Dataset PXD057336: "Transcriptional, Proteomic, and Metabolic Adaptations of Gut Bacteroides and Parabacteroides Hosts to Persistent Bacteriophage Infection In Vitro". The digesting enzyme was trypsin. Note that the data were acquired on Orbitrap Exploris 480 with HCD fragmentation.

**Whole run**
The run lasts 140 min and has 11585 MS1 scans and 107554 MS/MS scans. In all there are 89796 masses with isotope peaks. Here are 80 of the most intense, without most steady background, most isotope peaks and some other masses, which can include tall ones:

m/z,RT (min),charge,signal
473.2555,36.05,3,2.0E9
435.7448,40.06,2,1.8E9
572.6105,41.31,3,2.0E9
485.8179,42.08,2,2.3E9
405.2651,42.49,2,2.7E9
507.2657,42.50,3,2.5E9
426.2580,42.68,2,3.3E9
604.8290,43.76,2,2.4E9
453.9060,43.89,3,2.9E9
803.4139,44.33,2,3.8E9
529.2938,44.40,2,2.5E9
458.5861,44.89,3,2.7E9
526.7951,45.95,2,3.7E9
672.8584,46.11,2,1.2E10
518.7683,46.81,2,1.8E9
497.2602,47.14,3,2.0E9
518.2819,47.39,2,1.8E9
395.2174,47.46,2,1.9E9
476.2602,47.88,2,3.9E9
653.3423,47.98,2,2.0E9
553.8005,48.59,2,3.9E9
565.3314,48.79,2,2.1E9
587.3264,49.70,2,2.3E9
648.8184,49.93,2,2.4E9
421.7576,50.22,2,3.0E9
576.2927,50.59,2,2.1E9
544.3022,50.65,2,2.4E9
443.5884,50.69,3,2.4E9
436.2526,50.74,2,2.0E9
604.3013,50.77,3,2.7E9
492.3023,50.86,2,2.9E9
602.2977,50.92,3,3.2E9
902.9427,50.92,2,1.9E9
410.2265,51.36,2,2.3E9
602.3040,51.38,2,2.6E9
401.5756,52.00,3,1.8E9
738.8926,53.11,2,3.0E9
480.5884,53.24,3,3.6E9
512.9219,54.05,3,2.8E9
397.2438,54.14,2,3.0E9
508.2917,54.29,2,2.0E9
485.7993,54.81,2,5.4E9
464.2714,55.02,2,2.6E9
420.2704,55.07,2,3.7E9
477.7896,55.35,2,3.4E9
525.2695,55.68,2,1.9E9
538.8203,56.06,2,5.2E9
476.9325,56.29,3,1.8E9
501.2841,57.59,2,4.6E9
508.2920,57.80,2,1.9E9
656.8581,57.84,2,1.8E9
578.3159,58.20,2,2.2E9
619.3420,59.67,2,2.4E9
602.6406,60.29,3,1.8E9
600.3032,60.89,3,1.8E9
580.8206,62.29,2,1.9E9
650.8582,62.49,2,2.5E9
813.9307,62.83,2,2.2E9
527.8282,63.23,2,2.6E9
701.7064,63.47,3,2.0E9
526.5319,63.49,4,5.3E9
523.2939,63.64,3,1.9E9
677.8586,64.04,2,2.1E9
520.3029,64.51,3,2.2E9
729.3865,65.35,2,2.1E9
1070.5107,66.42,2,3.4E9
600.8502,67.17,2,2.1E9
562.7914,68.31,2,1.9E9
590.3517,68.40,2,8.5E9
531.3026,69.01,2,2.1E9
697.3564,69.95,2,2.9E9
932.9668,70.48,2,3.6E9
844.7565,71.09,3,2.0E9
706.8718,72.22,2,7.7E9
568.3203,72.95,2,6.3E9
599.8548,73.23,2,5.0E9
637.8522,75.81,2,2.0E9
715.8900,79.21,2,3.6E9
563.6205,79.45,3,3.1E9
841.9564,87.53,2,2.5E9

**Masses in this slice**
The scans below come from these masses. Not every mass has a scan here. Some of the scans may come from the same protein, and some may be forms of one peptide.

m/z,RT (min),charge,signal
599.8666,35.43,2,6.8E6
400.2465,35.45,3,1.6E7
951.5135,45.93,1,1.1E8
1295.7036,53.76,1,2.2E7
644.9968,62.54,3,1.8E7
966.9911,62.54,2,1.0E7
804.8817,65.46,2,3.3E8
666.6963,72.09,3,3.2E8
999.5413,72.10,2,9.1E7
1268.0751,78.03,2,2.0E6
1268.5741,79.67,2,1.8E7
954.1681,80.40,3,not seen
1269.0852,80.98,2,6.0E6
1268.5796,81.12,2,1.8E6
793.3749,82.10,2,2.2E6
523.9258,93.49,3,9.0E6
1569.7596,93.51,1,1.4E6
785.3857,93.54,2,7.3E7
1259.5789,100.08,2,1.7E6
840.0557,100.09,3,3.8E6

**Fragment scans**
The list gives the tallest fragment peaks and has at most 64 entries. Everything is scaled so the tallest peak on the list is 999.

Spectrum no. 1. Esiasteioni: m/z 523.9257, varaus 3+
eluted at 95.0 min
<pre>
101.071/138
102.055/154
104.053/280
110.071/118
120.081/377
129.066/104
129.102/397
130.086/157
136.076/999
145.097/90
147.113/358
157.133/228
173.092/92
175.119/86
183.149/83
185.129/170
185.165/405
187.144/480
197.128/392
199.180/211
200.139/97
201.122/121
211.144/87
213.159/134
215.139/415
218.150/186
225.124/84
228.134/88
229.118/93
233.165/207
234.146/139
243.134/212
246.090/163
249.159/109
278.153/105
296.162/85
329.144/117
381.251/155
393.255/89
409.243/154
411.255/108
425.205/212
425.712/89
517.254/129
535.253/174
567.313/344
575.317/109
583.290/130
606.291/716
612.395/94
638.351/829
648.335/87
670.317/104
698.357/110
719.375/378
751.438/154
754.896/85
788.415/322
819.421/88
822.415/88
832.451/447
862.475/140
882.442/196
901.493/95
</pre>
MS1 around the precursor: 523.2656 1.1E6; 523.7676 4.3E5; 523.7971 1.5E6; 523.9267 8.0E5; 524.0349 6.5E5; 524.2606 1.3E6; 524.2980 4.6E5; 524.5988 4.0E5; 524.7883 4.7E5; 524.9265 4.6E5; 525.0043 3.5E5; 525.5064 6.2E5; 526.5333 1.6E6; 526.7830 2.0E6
Sequences that fit: {"EIMNLSYLAEQMK": 0.99}
From: OmpA family protein (DWX27_21655, A0A3E4KPP8, Bacteroides intestinalis)
Labelled peaks:
136.076  imm(Y)
606.291  y5
215.139  a2
129.102  y1-18
719.375  y6
147.113  y1
104.053  imm(M)
243.134  b2
882.442  y7
535.253  y4
130.086  y1-17
102.055  a1
101.071  imm(Q)
583.290  b5-18
329.144  internal AEQ
278.153  y2
670.317  b6-18
225.124  b2-18

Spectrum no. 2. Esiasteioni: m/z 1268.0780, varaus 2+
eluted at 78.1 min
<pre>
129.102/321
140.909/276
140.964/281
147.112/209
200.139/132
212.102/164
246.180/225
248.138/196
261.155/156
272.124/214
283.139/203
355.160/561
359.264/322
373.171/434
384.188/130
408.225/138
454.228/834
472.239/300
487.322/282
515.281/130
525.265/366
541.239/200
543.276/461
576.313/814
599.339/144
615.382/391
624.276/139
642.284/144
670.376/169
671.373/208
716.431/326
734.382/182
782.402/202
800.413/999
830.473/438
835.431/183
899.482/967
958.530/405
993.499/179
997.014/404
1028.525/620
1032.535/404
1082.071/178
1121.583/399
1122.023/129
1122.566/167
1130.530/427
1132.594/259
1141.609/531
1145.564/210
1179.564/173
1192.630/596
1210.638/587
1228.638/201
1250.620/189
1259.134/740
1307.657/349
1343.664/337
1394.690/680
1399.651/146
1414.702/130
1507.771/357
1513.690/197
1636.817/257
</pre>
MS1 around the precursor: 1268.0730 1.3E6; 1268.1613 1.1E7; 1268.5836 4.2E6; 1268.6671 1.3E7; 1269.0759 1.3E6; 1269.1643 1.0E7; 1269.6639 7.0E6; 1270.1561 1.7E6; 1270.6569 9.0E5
Sequences that fit: {"QFPNATYTVNGYADSATGTPAFNK": 0.90}
From: OmpA family protein (DWX27_21655, A0A3E4KPP8, Bacteroides intestinalis)
Labelled peaks:
576.313  y5
1130.530  y22^2+
129.102  y1-18
147.112  y1
541.239  b5-17
1513.690  y15
248.138  a2
835.431  y8
734.382  y7
993.499  y10
1179.564  y12
261.155  y2
1399.651  y14
642.284  b6-17
408.225  y3
1122.023  y22-17^2+

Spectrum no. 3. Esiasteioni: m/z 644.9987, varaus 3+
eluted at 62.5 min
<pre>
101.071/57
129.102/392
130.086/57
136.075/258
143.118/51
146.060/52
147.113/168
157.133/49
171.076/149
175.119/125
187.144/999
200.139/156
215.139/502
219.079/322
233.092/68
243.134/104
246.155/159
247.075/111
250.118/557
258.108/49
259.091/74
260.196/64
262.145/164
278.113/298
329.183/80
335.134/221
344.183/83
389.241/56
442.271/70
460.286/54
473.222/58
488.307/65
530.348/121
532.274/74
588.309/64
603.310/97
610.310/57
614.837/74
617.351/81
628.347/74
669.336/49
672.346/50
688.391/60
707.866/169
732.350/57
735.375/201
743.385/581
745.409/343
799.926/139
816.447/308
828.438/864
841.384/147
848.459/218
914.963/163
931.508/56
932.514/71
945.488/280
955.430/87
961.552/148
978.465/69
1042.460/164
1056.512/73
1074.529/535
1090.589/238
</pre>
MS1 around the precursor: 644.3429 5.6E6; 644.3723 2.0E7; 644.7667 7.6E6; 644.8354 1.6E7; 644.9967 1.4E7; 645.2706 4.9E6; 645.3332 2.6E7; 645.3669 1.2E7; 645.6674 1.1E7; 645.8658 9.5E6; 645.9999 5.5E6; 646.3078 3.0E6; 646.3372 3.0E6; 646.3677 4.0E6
Sequences that fit: {"NYGIAADRLNIEAGGGVDK": 0.99}
From: OmpA family protein (DWX27_21655, A0A3E4KPP8, Bacteroides intestinalis)
Labelled peaks:
828.438  y17^2+
743.385  y15^2+
250.118  a2
129.102  y1-18
278.113  b2
136.075  imm(Y)
335.134  b3
707.866  y14^2+
147.113  y1
799.926  y16^2+
603.310  y7
344.183  y3-17
614.837  y12^2+
532.274  y6
732.350  y8
130.086  y1-17
672.346  y13^2+
258.108  internal AAD
Apparently also in the isolation window: TLEEAGAEVELK (2+), giving b2 215.139, y2 260.196, y3 389.241, b4 473.222, y4 488.307, y5 617.351, y6 688.391, y7 745.409, y8 816.447, y9 945.488, y10 1074.529

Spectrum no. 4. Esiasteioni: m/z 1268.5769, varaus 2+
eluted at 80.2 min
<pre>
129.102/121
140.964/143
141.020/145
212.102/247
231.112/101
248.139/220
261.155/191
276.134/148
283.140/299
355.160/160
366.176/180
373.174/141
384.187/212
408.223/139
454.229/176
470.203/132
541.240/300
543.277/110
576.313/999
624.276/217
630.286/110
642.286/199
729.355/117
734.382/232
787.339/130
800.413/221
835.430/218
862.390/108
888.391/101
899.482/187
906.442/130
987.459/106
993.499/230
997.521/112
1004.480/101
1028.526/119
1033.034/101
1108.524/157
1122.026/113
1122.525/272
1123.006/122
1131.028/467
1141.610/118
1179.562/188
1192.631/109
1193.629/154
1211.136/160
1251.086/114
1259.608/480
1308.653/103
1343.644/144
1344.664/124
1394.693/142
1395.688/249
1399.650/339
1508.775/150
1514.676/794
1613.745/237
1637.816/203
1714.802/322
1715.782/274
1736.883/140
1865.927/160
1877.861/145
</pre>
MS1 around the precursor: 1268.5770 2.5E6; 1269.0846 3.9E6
Against scan 2, this peptide measures about 1.00 Da heavier. Recurring here: scan 2's y2, y3, y5, y7, y8, y10, y12 and y14. Shifted by that mass, divided by the ion's charge: scan 2's y15 to 1514.676, y22^2+ to 1131.028.
Sequences that fit: {"QFPNATYTVN[+0.9840]GYADSATGTPAFNK": 0.99}
From: OmpA family protein (DWX27_21655, A0A3E4KPP8, Bacteroides intestinalis)
Labelled peaks:
576.313  y5
1514.676  y15
1131.028  y22^2+
1399.650  y14
1714.802  y17
541.240  b5-17
283.140  internal PNA
1122.525  y22-18^2+ 13C
212.102  internal PN
1613.745  y16
734.382  y7
993.499  y10
248.139  a2
835.430  y8
384.187  internal PNAT
642.286  b6-17
261.155  y2
1179.562  y12
1108.524  y11
276.134  b2
1877.861  y18
373.174  internal TVN[+0.9840]G
408.223  y3
470.203  b4-17
129.102  y1-18
1122.026  y22-18^2+
1004.480  b9-18

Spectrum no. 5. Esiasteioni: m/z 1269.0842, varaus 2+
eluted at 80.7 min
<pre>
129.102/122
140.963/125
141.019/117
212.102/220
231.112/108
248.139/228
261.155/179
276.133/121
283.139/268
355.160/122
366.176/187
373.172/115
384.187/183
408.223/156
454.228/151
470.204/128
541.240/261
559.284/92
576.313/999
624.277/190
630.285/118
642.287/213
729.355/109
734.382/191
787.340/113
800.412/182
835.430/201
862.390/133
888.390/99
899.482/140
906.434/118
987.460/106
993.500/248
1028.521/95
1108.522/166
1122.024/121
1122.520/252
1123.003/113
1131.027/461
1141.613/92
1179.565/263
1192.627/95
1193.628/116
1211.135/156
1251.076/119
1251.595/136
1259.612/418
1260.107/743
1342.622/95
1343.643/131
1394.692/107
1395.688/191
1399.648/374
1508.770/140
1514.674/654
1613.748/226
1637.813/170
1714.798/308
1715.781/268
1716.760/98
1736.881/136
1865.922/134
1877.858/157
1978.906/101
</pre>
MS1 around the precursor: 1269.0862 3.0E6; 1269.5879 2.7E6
Sequences that fit: {"QFPNATYTVN[+0.9840]GYADSATGTPAFNK at M+1": 0.90}
From: OmpA family protein (DWX27_21655, A0A3E4KPP8, Bacteroides intestinalis)
Labelled peaks:
576.313  y5
1514.674  y15
1131.027  y22^2+
1399.648  y14
1714.798  y17
283.139  internal PNA
1179.565  y12
541.240  b5-17
1122.520  y22-17^2+
993.500  y10
248.139  a2
1613.748  y16
212.102  internal PN
642.287  b6-17
835.430  y8
734.382  y7
384.187  internal PNAT
261.155  y2
1108.522  y11
1877.858  y18
408.223  y3
470.204  b4-17
129.102  y1-18
1122.024  y22-18^2+
276.133  b2
373.172  internal TVN[+0.9840]G
1978.906  y19
1342.622  y13
559.284  y5-17

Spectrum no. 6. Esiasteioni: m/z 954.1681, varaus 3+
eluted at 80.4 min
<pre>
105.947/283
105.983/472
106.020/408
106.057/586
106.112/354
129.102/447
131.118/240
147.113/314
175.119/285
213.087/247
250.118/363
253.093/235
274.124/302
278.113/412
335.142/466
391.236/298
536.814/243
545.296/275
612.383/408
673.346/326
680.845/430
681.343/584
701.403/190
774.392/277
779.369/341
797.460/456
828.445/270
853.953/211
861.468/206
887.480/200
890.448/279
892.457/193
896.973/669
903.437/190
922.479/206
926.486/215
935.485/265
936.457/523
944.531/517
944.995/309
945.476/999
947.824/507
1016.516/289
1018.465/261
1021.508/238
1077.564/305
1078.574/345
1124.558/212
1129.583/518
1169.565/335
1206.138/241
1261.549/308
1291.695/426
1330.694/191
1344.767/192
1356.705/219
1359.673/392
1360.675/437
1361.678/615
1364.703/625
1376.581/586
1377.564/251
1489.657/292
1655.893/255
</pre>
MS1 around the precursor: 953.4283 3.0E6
Sequences that fit: {"NYGIAADRLNIEAGGGVDKFGQPILNR at M+2": 0.90}
From: OmpA family protein (DWX27_21655, A0A3E4KPP8, Bacteroides intestinalis)
Labelled peaks:
944.531  y8
947.824  prec-17^3+
797.460  y7
278.113  b2
612.383  y5
250.118  a2
175.119  y1
536.814  y9^2+
1206.138  y23^2+

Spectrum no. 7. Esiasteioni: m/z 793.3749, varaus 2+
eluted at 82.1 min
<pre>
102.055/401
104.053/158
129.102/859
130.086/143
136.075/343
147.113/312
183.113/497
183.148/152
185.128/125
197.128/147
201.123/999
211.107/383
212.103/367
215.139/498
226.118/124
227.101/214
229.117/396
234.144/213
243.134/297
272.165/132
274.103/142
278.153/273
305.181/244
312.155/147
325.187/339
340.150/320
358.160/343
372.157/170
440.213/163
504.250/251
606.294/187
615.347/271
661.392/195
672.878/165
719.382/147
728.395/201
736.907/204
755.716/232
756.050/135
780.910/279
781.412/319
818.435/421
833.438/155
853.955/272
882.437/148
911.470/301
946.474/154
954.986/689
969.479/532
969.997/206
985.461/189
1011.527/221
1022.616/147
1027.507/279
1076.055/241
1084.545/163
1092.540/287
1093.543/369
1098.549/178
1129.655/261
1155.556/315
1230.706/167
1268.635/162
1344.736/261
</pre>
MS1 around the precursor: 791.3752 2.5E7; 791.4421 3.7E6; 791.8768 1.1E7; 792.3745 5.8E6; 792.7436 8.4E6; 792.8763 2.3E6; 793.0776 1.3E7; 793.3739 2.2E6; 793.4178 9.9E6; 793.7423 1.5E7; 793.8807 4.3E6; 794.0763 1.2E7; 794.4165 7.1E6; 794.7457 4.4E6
Against scan 1, this peptide measures about 15.98 Da heavier. The peaks in common include that scan's b2, y1, y2, y5, y6 and y7.
Sequences that fit: {"EIM[+15.9949]NLSYLAEQMK": 0.90}
From: OmpA family protein (DWX27_21655, A0A3E4KPP8, Bacteroides intestinalis)
Labelled peaks:
129.102  y1-18
969.479  y8
215.139  a2
102.055  a1
136.075  imm(Y)
147.113  y1
243.134  b2
278.153  y2
606.294  y5
372.157  b3-18
440.213  b4-64
104.053  imm(M)
882.437  y7
719.382  y6
130.086  y1-17
Apparently also in the isolation window: EVELSDAYQNTGAQLVKEVASK (3+), giving b2 229.117, y2 234.144, y3 305.181, b3 358.160, y6 661.392, y11 1129.655, y12 1230.706

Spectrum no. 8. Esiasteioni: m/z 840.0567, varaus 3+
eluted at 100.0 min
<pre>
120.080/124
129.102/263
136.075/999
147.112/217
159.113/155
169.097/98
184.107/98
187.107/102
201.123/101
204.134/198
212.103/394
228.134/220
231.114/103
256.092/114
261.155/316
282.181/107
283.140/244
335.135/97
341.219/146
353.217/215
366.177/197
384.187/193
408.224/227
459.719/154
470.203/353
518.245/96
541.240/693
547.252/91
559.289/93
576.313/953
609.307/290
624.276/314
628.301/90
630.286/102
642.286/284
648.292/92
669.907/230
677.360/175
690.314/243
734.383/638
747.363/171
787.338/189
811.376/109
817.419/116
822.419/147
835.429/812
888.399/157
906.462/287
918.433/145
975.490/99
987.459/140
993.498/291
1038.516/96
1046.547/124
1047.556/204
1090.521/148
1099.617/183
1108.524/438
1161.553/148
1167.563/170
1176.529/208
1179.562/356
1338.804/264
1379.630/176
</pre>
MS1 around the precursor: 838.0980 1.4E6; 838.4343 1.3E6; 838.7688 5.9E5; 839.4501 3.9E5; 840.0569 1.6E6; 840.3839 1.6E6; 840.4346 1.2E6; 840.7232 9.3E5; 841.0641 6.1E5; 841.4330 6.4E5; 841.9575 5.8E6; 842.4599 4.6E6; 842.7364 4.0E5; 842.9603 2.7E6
Compared with scan 2, the neutral mass is about 16.99 Da lighter. The peaks in common include scan 2's y1, y2, y3, y5, y7, y8, y10 and y12.
Sequences that fit: {"[-17.0265]-QFPNATYTVNGYADSATGTPAFNK": 0.99}
From: OmpA family protein (DWX27_21655, A0A3E4KPP8, Bacteroides intestinalis)
Labelled peaks:
136.075  imm(Y)
576.313  y5
835.429  y8
541.240  b5
734.383  y7
1108.524  y11
212.103  internal PN
1179.562  y12
470.203  b4
261.155  y2
624.276  b6-18
993.498  y10
906.462  y9
642.286  b6
129.102  y1-18
283.140  internal PNA
408.224  y3
147.112  y1
1176.529  b11
384.187  internal PNAT
787.338  b7-18
677.360  y6
1161.553  y12-18
1090.521  y11-18
987.459  b9-18
120.080  imm(F)
817.419  y8-18
231.114  a2
201.123  internal TV
975.490  y10-18
184.107  internal PN-28
169.097  internal PA
335.135  internal NGY
559.289  y5-17
547.252  internal PNATY

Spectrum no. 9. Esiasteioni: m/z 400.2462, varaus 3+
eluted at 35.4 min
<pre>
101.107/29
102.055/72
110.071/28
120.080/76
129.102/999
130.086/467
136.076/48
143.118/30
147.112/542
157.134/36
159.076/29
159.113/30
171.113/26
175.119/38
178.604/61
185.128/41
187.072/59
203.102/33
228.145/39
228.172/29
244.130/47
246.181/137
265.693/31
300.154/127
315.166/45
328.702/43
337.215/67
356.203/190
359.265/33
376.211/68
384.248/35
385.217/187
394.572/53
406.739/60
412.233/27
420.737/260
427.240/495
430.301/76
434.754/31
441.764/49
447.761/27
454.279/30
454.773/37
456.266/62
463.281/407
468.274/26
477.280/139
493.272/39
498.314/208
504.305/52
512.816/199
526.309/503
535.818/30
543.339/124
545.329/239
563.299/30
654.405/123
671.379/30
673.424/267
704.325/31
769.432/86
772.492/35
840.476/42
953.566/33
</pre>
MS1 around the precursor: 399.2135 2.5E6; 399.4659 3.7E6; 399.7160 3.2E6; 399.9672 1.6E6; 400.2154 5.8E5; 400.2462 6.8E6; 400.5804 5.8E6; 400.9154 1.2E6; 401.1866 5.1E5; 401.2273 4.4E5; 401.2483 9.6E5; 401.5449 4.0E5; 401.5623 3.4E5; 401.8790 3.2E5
Sequences that fit: {"RAQAVKDALVK": 0.99}
From: OmpA family protein (DWX27_21655, A0A3E4KPP8, Bacteroides intestinalis)
Labelled peaks:
129.102  y1-18
147.112  y1
526.309  b5
427.240  b4
130.086  y1-17
673.424  y6
420.737  b8^2+
545.329  y5
498.314  a5
356.203  b3
385.217  b7^2+
477.280  b9^2+
246.181  y2
300.154  internal DAL
654.405  b6
769.432  b7
430.301  y4
376.211  b7-18^2+
337.215  y6^2+
178.604  b3^2+
187.072  internal DA
394.572  prec-17^3+
244.130  internal KD
315.166  internal KDA
328.702  y6-17^2+
185.128  internal AL
228.145  b2
157.134  internal AL-28
772.492  y7
359.265  y3
143.118  internal AV-28
159.076  internal DA-28
228.172  y2-18
101.107  imm(K)
171.113  internal AV
468.274  b9-18^2+

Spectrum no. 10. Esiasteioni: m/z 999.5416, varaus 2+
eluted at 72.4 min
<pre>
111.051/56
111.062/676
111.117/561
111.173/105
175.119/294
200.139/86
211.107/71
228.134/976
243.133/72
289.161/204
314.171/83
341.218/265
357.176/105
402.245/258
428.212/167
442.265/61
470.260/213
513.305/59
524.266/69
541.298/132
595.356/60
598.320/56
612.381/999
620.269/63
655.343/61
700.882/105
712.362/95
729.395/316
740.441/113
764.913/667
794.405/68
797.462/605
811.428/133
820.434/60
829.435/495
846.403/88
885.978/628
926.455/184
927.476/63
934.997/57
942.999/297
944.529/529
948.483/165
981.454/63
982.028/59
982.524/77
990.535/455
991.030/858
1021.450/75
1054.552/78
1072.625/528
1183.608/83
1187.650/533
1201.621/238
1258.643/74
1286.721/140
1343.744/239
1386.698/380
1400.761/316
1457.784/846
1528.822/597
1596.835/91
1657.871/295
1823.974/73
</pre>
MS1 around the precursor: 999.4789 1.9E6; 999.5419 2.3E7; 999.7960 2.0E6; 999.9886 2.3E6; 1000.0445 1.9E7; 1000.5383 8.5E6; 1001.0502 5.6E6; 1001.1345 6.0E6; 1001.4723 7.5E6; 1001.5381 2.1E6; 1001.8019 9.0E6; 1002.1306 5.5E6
Sequences that fit: {"LNIEAGGGVDKFGQPILNR": 0.99}
From: OmpA family protein (DWX27_21655, A0A3E4KPP8, Bacteroides intestinalis)
Labelled peaks:
612.381  y5
228.134  b2
991.030  prec-17^2+
1457.784  y14
764.913  y15^2+
885.978  y17^2+
797.462  y7
1528.822  y15
1187.650  y10
944.529  y8
1072.625  y9
829.435  y16^2+
990.535  prec-18^2+
1386.698  b14
729.395  y14^2+
1400.761  y13
942.999  y18^2+
1657.871  y16
175.119  y1
341.218  b3
402.245  y3
1343.744  y12
1201.621  b12
470.260  b4
289.161  y2
926.455  b10
428.212  internal NIEA
1286.721  y11
811.428  b9
541.298  b5
740.441  y6
700.882  y13^2+
357.176  internal NIE
712.362  b8
1596.835  b16
200.139  a2
314.171  internal IEA
1183.608  b12-18
1054.552  b11
1258.643  b13
1823.974  b18
243.133  internal IE
211.107  b2-17
524.266  b5-17
794.405  b9-17
655.343  b7
442.265  a4
595.356  y5-17
820.434  y16-18^2+
513.305  a5
598.320  b6

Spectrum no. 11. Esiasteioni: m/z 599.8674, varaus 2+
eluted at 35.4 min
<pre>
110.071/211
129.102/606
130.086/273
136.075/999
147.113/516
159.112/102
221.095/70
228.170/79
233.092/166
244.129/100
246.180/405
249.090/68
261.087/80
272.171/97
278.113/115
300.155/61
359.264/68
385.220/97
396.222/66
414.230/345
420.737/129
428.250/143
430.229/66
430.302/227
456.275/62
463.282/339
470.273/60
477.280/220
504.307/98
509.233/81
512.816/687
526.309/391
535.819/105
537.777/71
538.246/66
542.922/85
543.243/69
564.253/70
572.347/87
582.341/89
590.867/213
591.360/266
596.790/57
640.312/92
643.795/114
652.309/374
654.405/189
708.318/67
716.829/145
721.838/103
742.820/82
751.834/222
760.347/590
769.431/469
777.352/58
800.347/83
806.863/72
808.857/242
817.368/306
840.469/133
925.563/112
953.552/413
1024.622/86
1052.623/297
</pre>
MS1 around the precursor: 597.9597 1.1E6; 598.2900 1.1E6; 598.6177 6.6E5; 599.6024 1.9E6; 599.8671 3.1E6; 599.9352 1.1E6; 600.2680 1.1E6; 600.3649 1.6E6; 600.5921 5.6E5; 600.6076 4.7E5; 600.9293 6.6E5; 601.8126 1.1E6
Same neutral mass as scan 9, at another charge and at about the same time. The peaks in common include scan 9's b7, b7^2+, b8^2+, b9^2+, y1, y2, y3 and y4.
Sequences that fit: {"RAQAVKDALVK": 0.99}
From: OmpA family protein (DWX27_21655, A0A3E4KPP8, Bacteroides intestinalis)
Labelled peaks:
512.816  y10-18^2+
129.102  y1-18
147.113  y1
769.431  b7
953.552  b9
246.180  y2
526.309  b5
1052.623  b10
130.086  y1-17
430.302  y4
477.280  b9^2+
590.867  prec-18^2+
654.405  b6
428.250  internal KDAL
840.469  b8
420.737  b8^2+
925.563  a9
244.129  internal KD
385.220  b7^2+
1024.622  y10-18
228.170  y2-18
359.264  y3
300.155  internal DAL

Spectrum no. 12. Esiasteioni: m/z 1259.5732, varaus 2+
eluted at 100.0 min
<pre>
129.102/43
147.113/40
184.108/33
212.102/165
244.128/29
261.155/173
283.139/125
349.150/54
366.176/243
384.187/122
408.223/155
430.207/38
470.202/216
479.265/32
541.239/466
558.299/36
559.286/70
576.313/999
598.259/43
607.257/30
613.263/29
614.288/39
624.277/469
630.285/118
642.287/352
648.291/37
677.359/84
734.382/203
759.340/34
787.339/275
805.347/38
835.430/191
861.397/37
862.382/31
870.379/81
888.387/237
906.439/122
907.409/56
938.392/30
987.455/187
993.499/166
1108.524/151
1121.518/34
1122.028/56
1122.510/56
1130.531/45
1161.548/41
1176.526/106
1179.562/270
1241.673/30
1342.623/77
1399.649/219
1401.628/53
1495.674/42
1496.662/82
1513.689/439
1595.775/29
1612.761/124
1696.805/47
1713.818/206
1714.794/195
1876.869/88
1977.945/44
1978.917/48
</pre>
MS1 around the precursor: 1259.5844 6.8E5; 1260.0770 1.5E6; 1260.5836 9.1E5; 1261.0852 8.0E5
The same neutral mass as scan 8, in a different charge state and at about the same time. The peaks in common include scan 8's y3, y5, y6, y7, y8, y10, y11 and y12.
Sequences that fit: {"[-17.0265]-QFPNATYTVNGYADSATGTPAFNK": 0.99}
From: OmpA family protein (DWX27_21655, A0A3E4KPP8, Bacteroides intestinalis)
Labelled peaks:
576.313  y5
624.277  b6-18
541.239  b5
1513.689  y15
642.287  b6
787.339  b7-18
1179.562  y12
888.387  b8-18
1399.649  y14
470.202  b4
1713.818  y17
734.382  y7
835.430  y8
987.455  b9-18
261.155  y2
993.499  y10
212.102  internal PN
408.223  y3
1108.524  y11
283.139  internal PNA
1612.761  y16
384.187  internal PNAT
1176.526  b11
1876.869  y18
677.359  y6
1496.662  y15-17
1342.623  y13
559.286  y5-17
1122.028  y22-18^2+ 13C
1130.531  y22^2+
129.102  y1-18
1495.674  y15-18
1161.548  y12-18
147.113  y1
614.288  a6
805.347  b7
430.207  internal FPNA
1121.518  y22-18^2+
184.108  internal PN-28
479.265  y4
244.128  y2-17

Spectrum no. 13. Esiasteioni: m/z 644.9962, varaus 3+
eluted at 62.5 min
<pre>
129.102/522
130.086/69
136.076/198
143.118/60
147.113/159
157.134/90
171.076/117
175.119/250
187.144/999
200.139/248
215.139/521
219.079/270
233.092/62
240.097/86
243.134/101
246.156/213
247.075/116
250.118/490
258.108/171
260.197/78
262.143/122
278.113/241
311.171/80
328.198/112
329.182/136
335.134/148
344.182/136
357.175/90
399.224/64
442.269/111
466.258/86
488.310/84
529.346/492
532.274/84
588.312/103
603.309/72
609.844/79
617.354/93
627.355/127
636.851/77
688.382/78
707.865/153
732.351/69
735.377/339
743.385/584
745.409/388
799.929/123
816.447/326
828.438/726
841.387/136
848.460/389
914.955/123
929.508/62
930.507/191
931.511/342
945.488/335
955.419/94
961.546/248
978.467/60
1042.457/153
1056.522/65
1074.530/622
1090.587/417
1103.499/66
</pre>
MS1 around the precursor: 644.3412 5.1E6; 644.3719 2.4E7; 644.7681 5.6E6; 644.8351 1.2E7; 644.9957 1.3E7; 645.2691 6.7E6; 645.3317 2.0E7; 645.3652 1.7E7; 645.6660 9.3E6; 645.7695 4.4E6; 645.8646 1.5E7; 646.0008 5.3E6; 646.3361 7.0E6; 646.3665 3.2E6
The same precursor as scan 3 and at about the same time. Recurring here: scan 3's y1, y6, y7, y8, y14^2+, y15^2+, y16^2+ and y17^2+.
Sequences that fit: {"NYGIAADRLNIEAGGGVDK": 0.99}
From: OmpA family protein (DWX27_21655, A0A3E4KPP8, Bacteroides intestinalis)
Labelled peaks:
828.438  y17^2+
743.385  y15^2+
129.102  y1-18
250.118  a2
278.113  b2
136.076  imm(Y)
258.108  internal AAD
147.113  y1
707.865  y14^2+
335.134  b3
344.182  y3-17
799.929  y16^2+
262.143  y2
357.175  internal NIE
532.274  y6
603.309  y7
732.351  y8
130.086  y1-17
Apparently also in the isolation window: TLEEAGAEVELK (2+), giving b2 215.139, y2 260.197, y4 488.310, y5 617.354, y6 688.382, y7 745.409, y8 816.447, y9 945.488, y10 1074.530

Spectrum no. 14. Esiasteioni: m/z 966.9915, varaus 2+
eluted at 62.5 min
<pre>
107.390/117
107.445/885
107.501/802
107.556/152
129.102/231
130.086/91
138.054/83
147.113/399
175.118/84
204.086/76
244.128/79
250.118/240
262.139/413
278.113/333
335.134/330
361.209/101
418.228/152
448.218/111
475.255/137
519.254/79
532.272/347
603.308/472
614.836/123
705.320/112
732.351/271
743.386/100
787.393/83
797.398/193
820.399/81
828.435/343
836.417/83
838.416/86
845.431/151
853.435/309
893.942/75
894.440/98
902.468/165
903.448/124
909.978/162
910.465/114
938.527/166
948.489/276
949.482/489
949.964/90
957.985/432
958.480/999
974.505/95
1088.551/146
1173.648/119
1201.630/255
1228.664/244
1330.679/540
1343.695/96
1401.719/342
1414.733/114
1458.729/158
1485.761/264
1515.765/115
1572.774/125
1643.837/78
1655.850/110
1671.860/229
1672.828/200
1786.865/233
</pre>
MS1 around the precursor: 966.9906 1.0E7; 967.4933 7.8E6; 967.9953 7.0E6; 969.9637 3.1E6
Same neutral mass as scan 13, at another charge and at about the same time. Shared peaks include scan 13's b3, y1, y2, y6, y7, y8, y15^2+ and y17^2+.
Sequences that fit: {"NYGIAADRLNIEAGGGVDK": 0.99}
From: OmpA family protein (DWX27_21655, A0A3E4KPP8, Bacteroides intestinalis)
Labelled peaks:
958.480  prec-17^2+
1330.679  b12
603.308  y7
957.985  prec-18^2+
262.139  y2
147.113  y1
532.272  y6
828.435  y17^2+
1401.719  b13
278.113  b2
335.134  b3
732.351  y8
1485.761  y15
1201.630  b11
1228.664  y12
250.118  a2
1786.865  b18
129.102  y1-18
1671.860  b17
909.978  y18^2+
1458.729  b14
418.228  y4
845.431  y9
1088.551  b10
475.255  y5
1572.774  b16
614.836  y12^2+
1515.765  b15
1414.733  y14
705.320  b7
448.218  b4
1655.850  y17
361.209  y3
743.386  y15^2+
894.440  b18^2+ 13C
1343.695  y13
974.505  b9
130.086  y1-17
836.417  b17^2+
519.254  b5
244.128  y2-18
893.942  b18^2+

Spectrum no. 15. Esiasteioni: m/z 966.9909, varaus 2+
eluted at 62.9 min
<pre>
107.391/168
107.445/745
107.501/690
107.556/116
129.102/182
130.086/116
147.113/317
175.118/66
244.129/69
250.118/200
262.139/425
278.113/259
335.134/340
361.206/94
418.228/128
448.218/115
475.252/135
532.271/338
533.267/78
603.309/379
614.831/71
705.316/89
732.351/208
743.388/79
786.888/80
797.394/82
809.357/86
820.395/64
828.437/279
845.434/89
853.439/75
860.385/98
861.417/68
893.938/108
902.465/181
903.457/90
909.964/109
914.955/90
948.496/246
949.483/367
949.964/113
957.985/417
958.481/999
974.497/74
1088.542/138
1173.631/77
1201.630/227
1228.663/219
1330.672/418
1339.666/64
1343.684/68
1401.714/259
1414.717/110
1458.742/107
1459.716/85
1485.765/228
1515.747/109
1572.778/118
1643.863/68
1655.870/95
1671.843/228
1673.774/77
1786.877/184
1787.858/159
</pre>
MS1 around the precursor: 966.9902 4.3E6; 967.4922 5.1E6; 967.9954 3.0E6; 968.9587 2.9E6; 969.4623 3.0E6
Same neutral mass as scan 13, at another charge and at about the same time. Recurring here: that scan's b3, y1, y2, y6, y7, y8, y15^2+ and y17^2+.
Sequences that fit: {"NYGIAADRLNIEAGGGVDK": 0.99}
From: OmpA family protein (DWX27_21655, A0A3E4KPP8, Bacteroides intestinalis)
Labelled peaks:
958.481  prec-17^2+
262.139  y2
1330.672  b12
957.985  prec-18^2+
603.309  y7
335.134  b3
532.271  y6
147.113  y1
828.437  y17^2+
278.113  b2
1401.714  b13
1671.843  b17
1485.765  y15
1201.630  b11
1228.663  y12
732.351  y8
250.118  a2
1786.877  b18
129.102  y1-18
1088.542  b10
475.252  y5
418.228  y4
1572.778  b16
130.086  y1-17
448.218  b4
1414.717  y14
1515.747  b15
909.964  y18^2+
893.938  b18^2+
1458.742  b14
1655.870  y17
361.206  y3
845.434  y9
705.316  b7
786.888  b16^2+
743.388  y15^2+
1173.631  a11
974.497  b9
614.831  y12^2+
244.129  y2-18
861.417  b8
1343.684  y13

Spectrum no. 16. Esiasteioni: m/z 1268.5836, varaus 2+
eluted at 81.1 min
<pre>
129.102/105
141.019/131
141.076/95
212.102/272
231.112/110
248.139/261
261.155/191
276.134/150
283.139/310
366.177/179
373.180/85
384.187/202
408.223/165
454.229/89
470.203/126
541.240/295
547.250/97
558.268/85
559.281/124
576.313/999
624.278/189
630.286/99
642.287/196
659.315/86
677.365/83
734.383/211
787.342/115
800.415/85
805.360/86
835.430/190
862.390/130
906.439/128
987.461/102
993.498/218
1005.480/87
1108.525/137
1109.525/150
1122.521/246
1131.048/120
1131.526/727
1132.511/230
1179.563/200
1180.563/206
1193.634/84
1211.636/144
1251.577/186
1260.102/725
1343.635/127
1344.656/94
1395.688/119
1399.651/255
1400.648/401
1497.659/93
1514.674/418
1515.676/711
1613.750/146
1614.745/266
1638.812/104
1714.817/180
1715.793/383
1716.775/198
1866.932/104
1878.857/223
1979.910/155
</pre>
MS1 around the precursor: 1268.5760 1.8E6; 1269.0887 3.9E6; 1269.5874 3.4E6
Same precursor as scan 4. Shared peaks include scan 4's y7, y8, y10, y11, y12, y14, y15 and y16.
Sequences that fit: {"QFPNATYTVN[+0.9840]GYADSATGTPAFNK": 0.95}
From: OmpA family protein (DWX27_21655, A0A3E4KPP8, Bacteroides intestinalis)
Labelled peaks:
576.313  y5
1515.676  y15 13C
1514.674  y15
1400.648  y14 13C
283.139  internal PNA
541.240  b5-17
212.102  internal PN
1614.745  y16 13C
248.139  a2
1399.651  y14
993.498  y10
734.383  y7
1180.563  y12 13C
384.187  internal PNAT
1179.563  y12
642.287  b6-17
261.155  y2
835.430  y8
408.223  y3
1109.525  y11 13C
276.134  b2
1613.750  y16
1108.525  y11
470.203  b4-17
559.281  y5-17
129.102  y1-18
547.250  internal PNATY
1497.659  y15-17
659.315  b6
558.268  b5
677.365  y6

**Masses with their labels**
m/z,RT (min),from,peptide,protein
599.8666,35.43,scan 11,RAQAVKDALVK,OmpA family protein (A0A3E4KPP8)
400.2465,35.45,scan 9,RAQAVKDALVK,OmpA family protein (A0A3E4KPP8)
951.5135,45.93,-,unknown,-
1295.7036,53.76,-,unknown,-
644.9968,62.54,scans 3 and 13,NYGIAADRLNIEAGGGVDK,OmpA family protein (A0A3E4KPP8)
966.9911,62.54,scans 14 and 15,NYGIAADRLNIEAGGGVDK,OmpA family protein (A0A3E4KPP8)
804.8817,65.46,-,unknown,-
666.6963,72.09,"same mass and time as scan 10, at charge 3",LNIEAGGGVDKFGQPILNR,OmpA family protein (A0A3E4KPP8)
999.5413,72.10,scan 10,LNIEAGGGVDKFGQPILNR,OmpA family protein (A0A3E4KPP8)
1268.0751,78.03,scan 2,QFPNATYTVNGYADSATGTPAFNK,OmpA family protein (A0A3E4KPP8)
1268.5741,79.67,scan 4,QFPNATYTVN[+0.9840]GYADSATGTPAFNK,OmpA family protein (A0A3E4KPP8)
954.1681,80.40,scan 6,NYGIAADRLNIEAGGGVDKFGQPILNR at M+2,OmpA family protein (A0A3E4KPP8)
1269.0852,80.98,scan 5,QFPNATYTVN[+0.9840]GYADSATGTPAFNK at M+1,OmpA family protein (A0A3E4KPP8)
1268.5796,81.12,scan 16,QFPNATYTVN[+0.9840]GYADSATGTPAFNK,OmpA family protein (A0A3E4KPP8)
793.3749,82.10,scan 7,EIM[+15.9949]NLSYLAEQMK,OmpA family protein (A0A3E4KPP8)
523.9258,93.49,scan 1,EIMNLSYLAEQMK,OmpA family protein (A0A3E4KPP8)
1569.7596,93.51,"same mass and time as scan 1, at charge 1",EIMNLSYLAEQMK,OmpA family protein (A0A3E4KPP8)
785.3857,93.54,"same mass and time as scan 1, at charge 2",EIMNLSYLAEQMK,OmpA family protein (A0A3E4KPP8)
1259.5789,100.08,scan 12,[-17.0265]-QFPNATYTVNGYADSATGTPAFNK,OmpA family protein (A0A3E4KPP8)
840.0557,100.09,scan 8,[-17.0265]-QFPNATYTVNGYADSATGTPAFNK,OmpA family protein (A0A3E4KPP8)

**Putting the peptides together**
- Scans 1, 2, 3, 4, 5, 6, 7, 8, 9, 10, 11, 12, 13, 14, 15 and 16: 6 peptides of OmpA family protein (DWX27_21655, A0A3E4KPP8, Bacteroides intestinalis). These scans cover residues 310-346 and 352-389 of its 397 residues.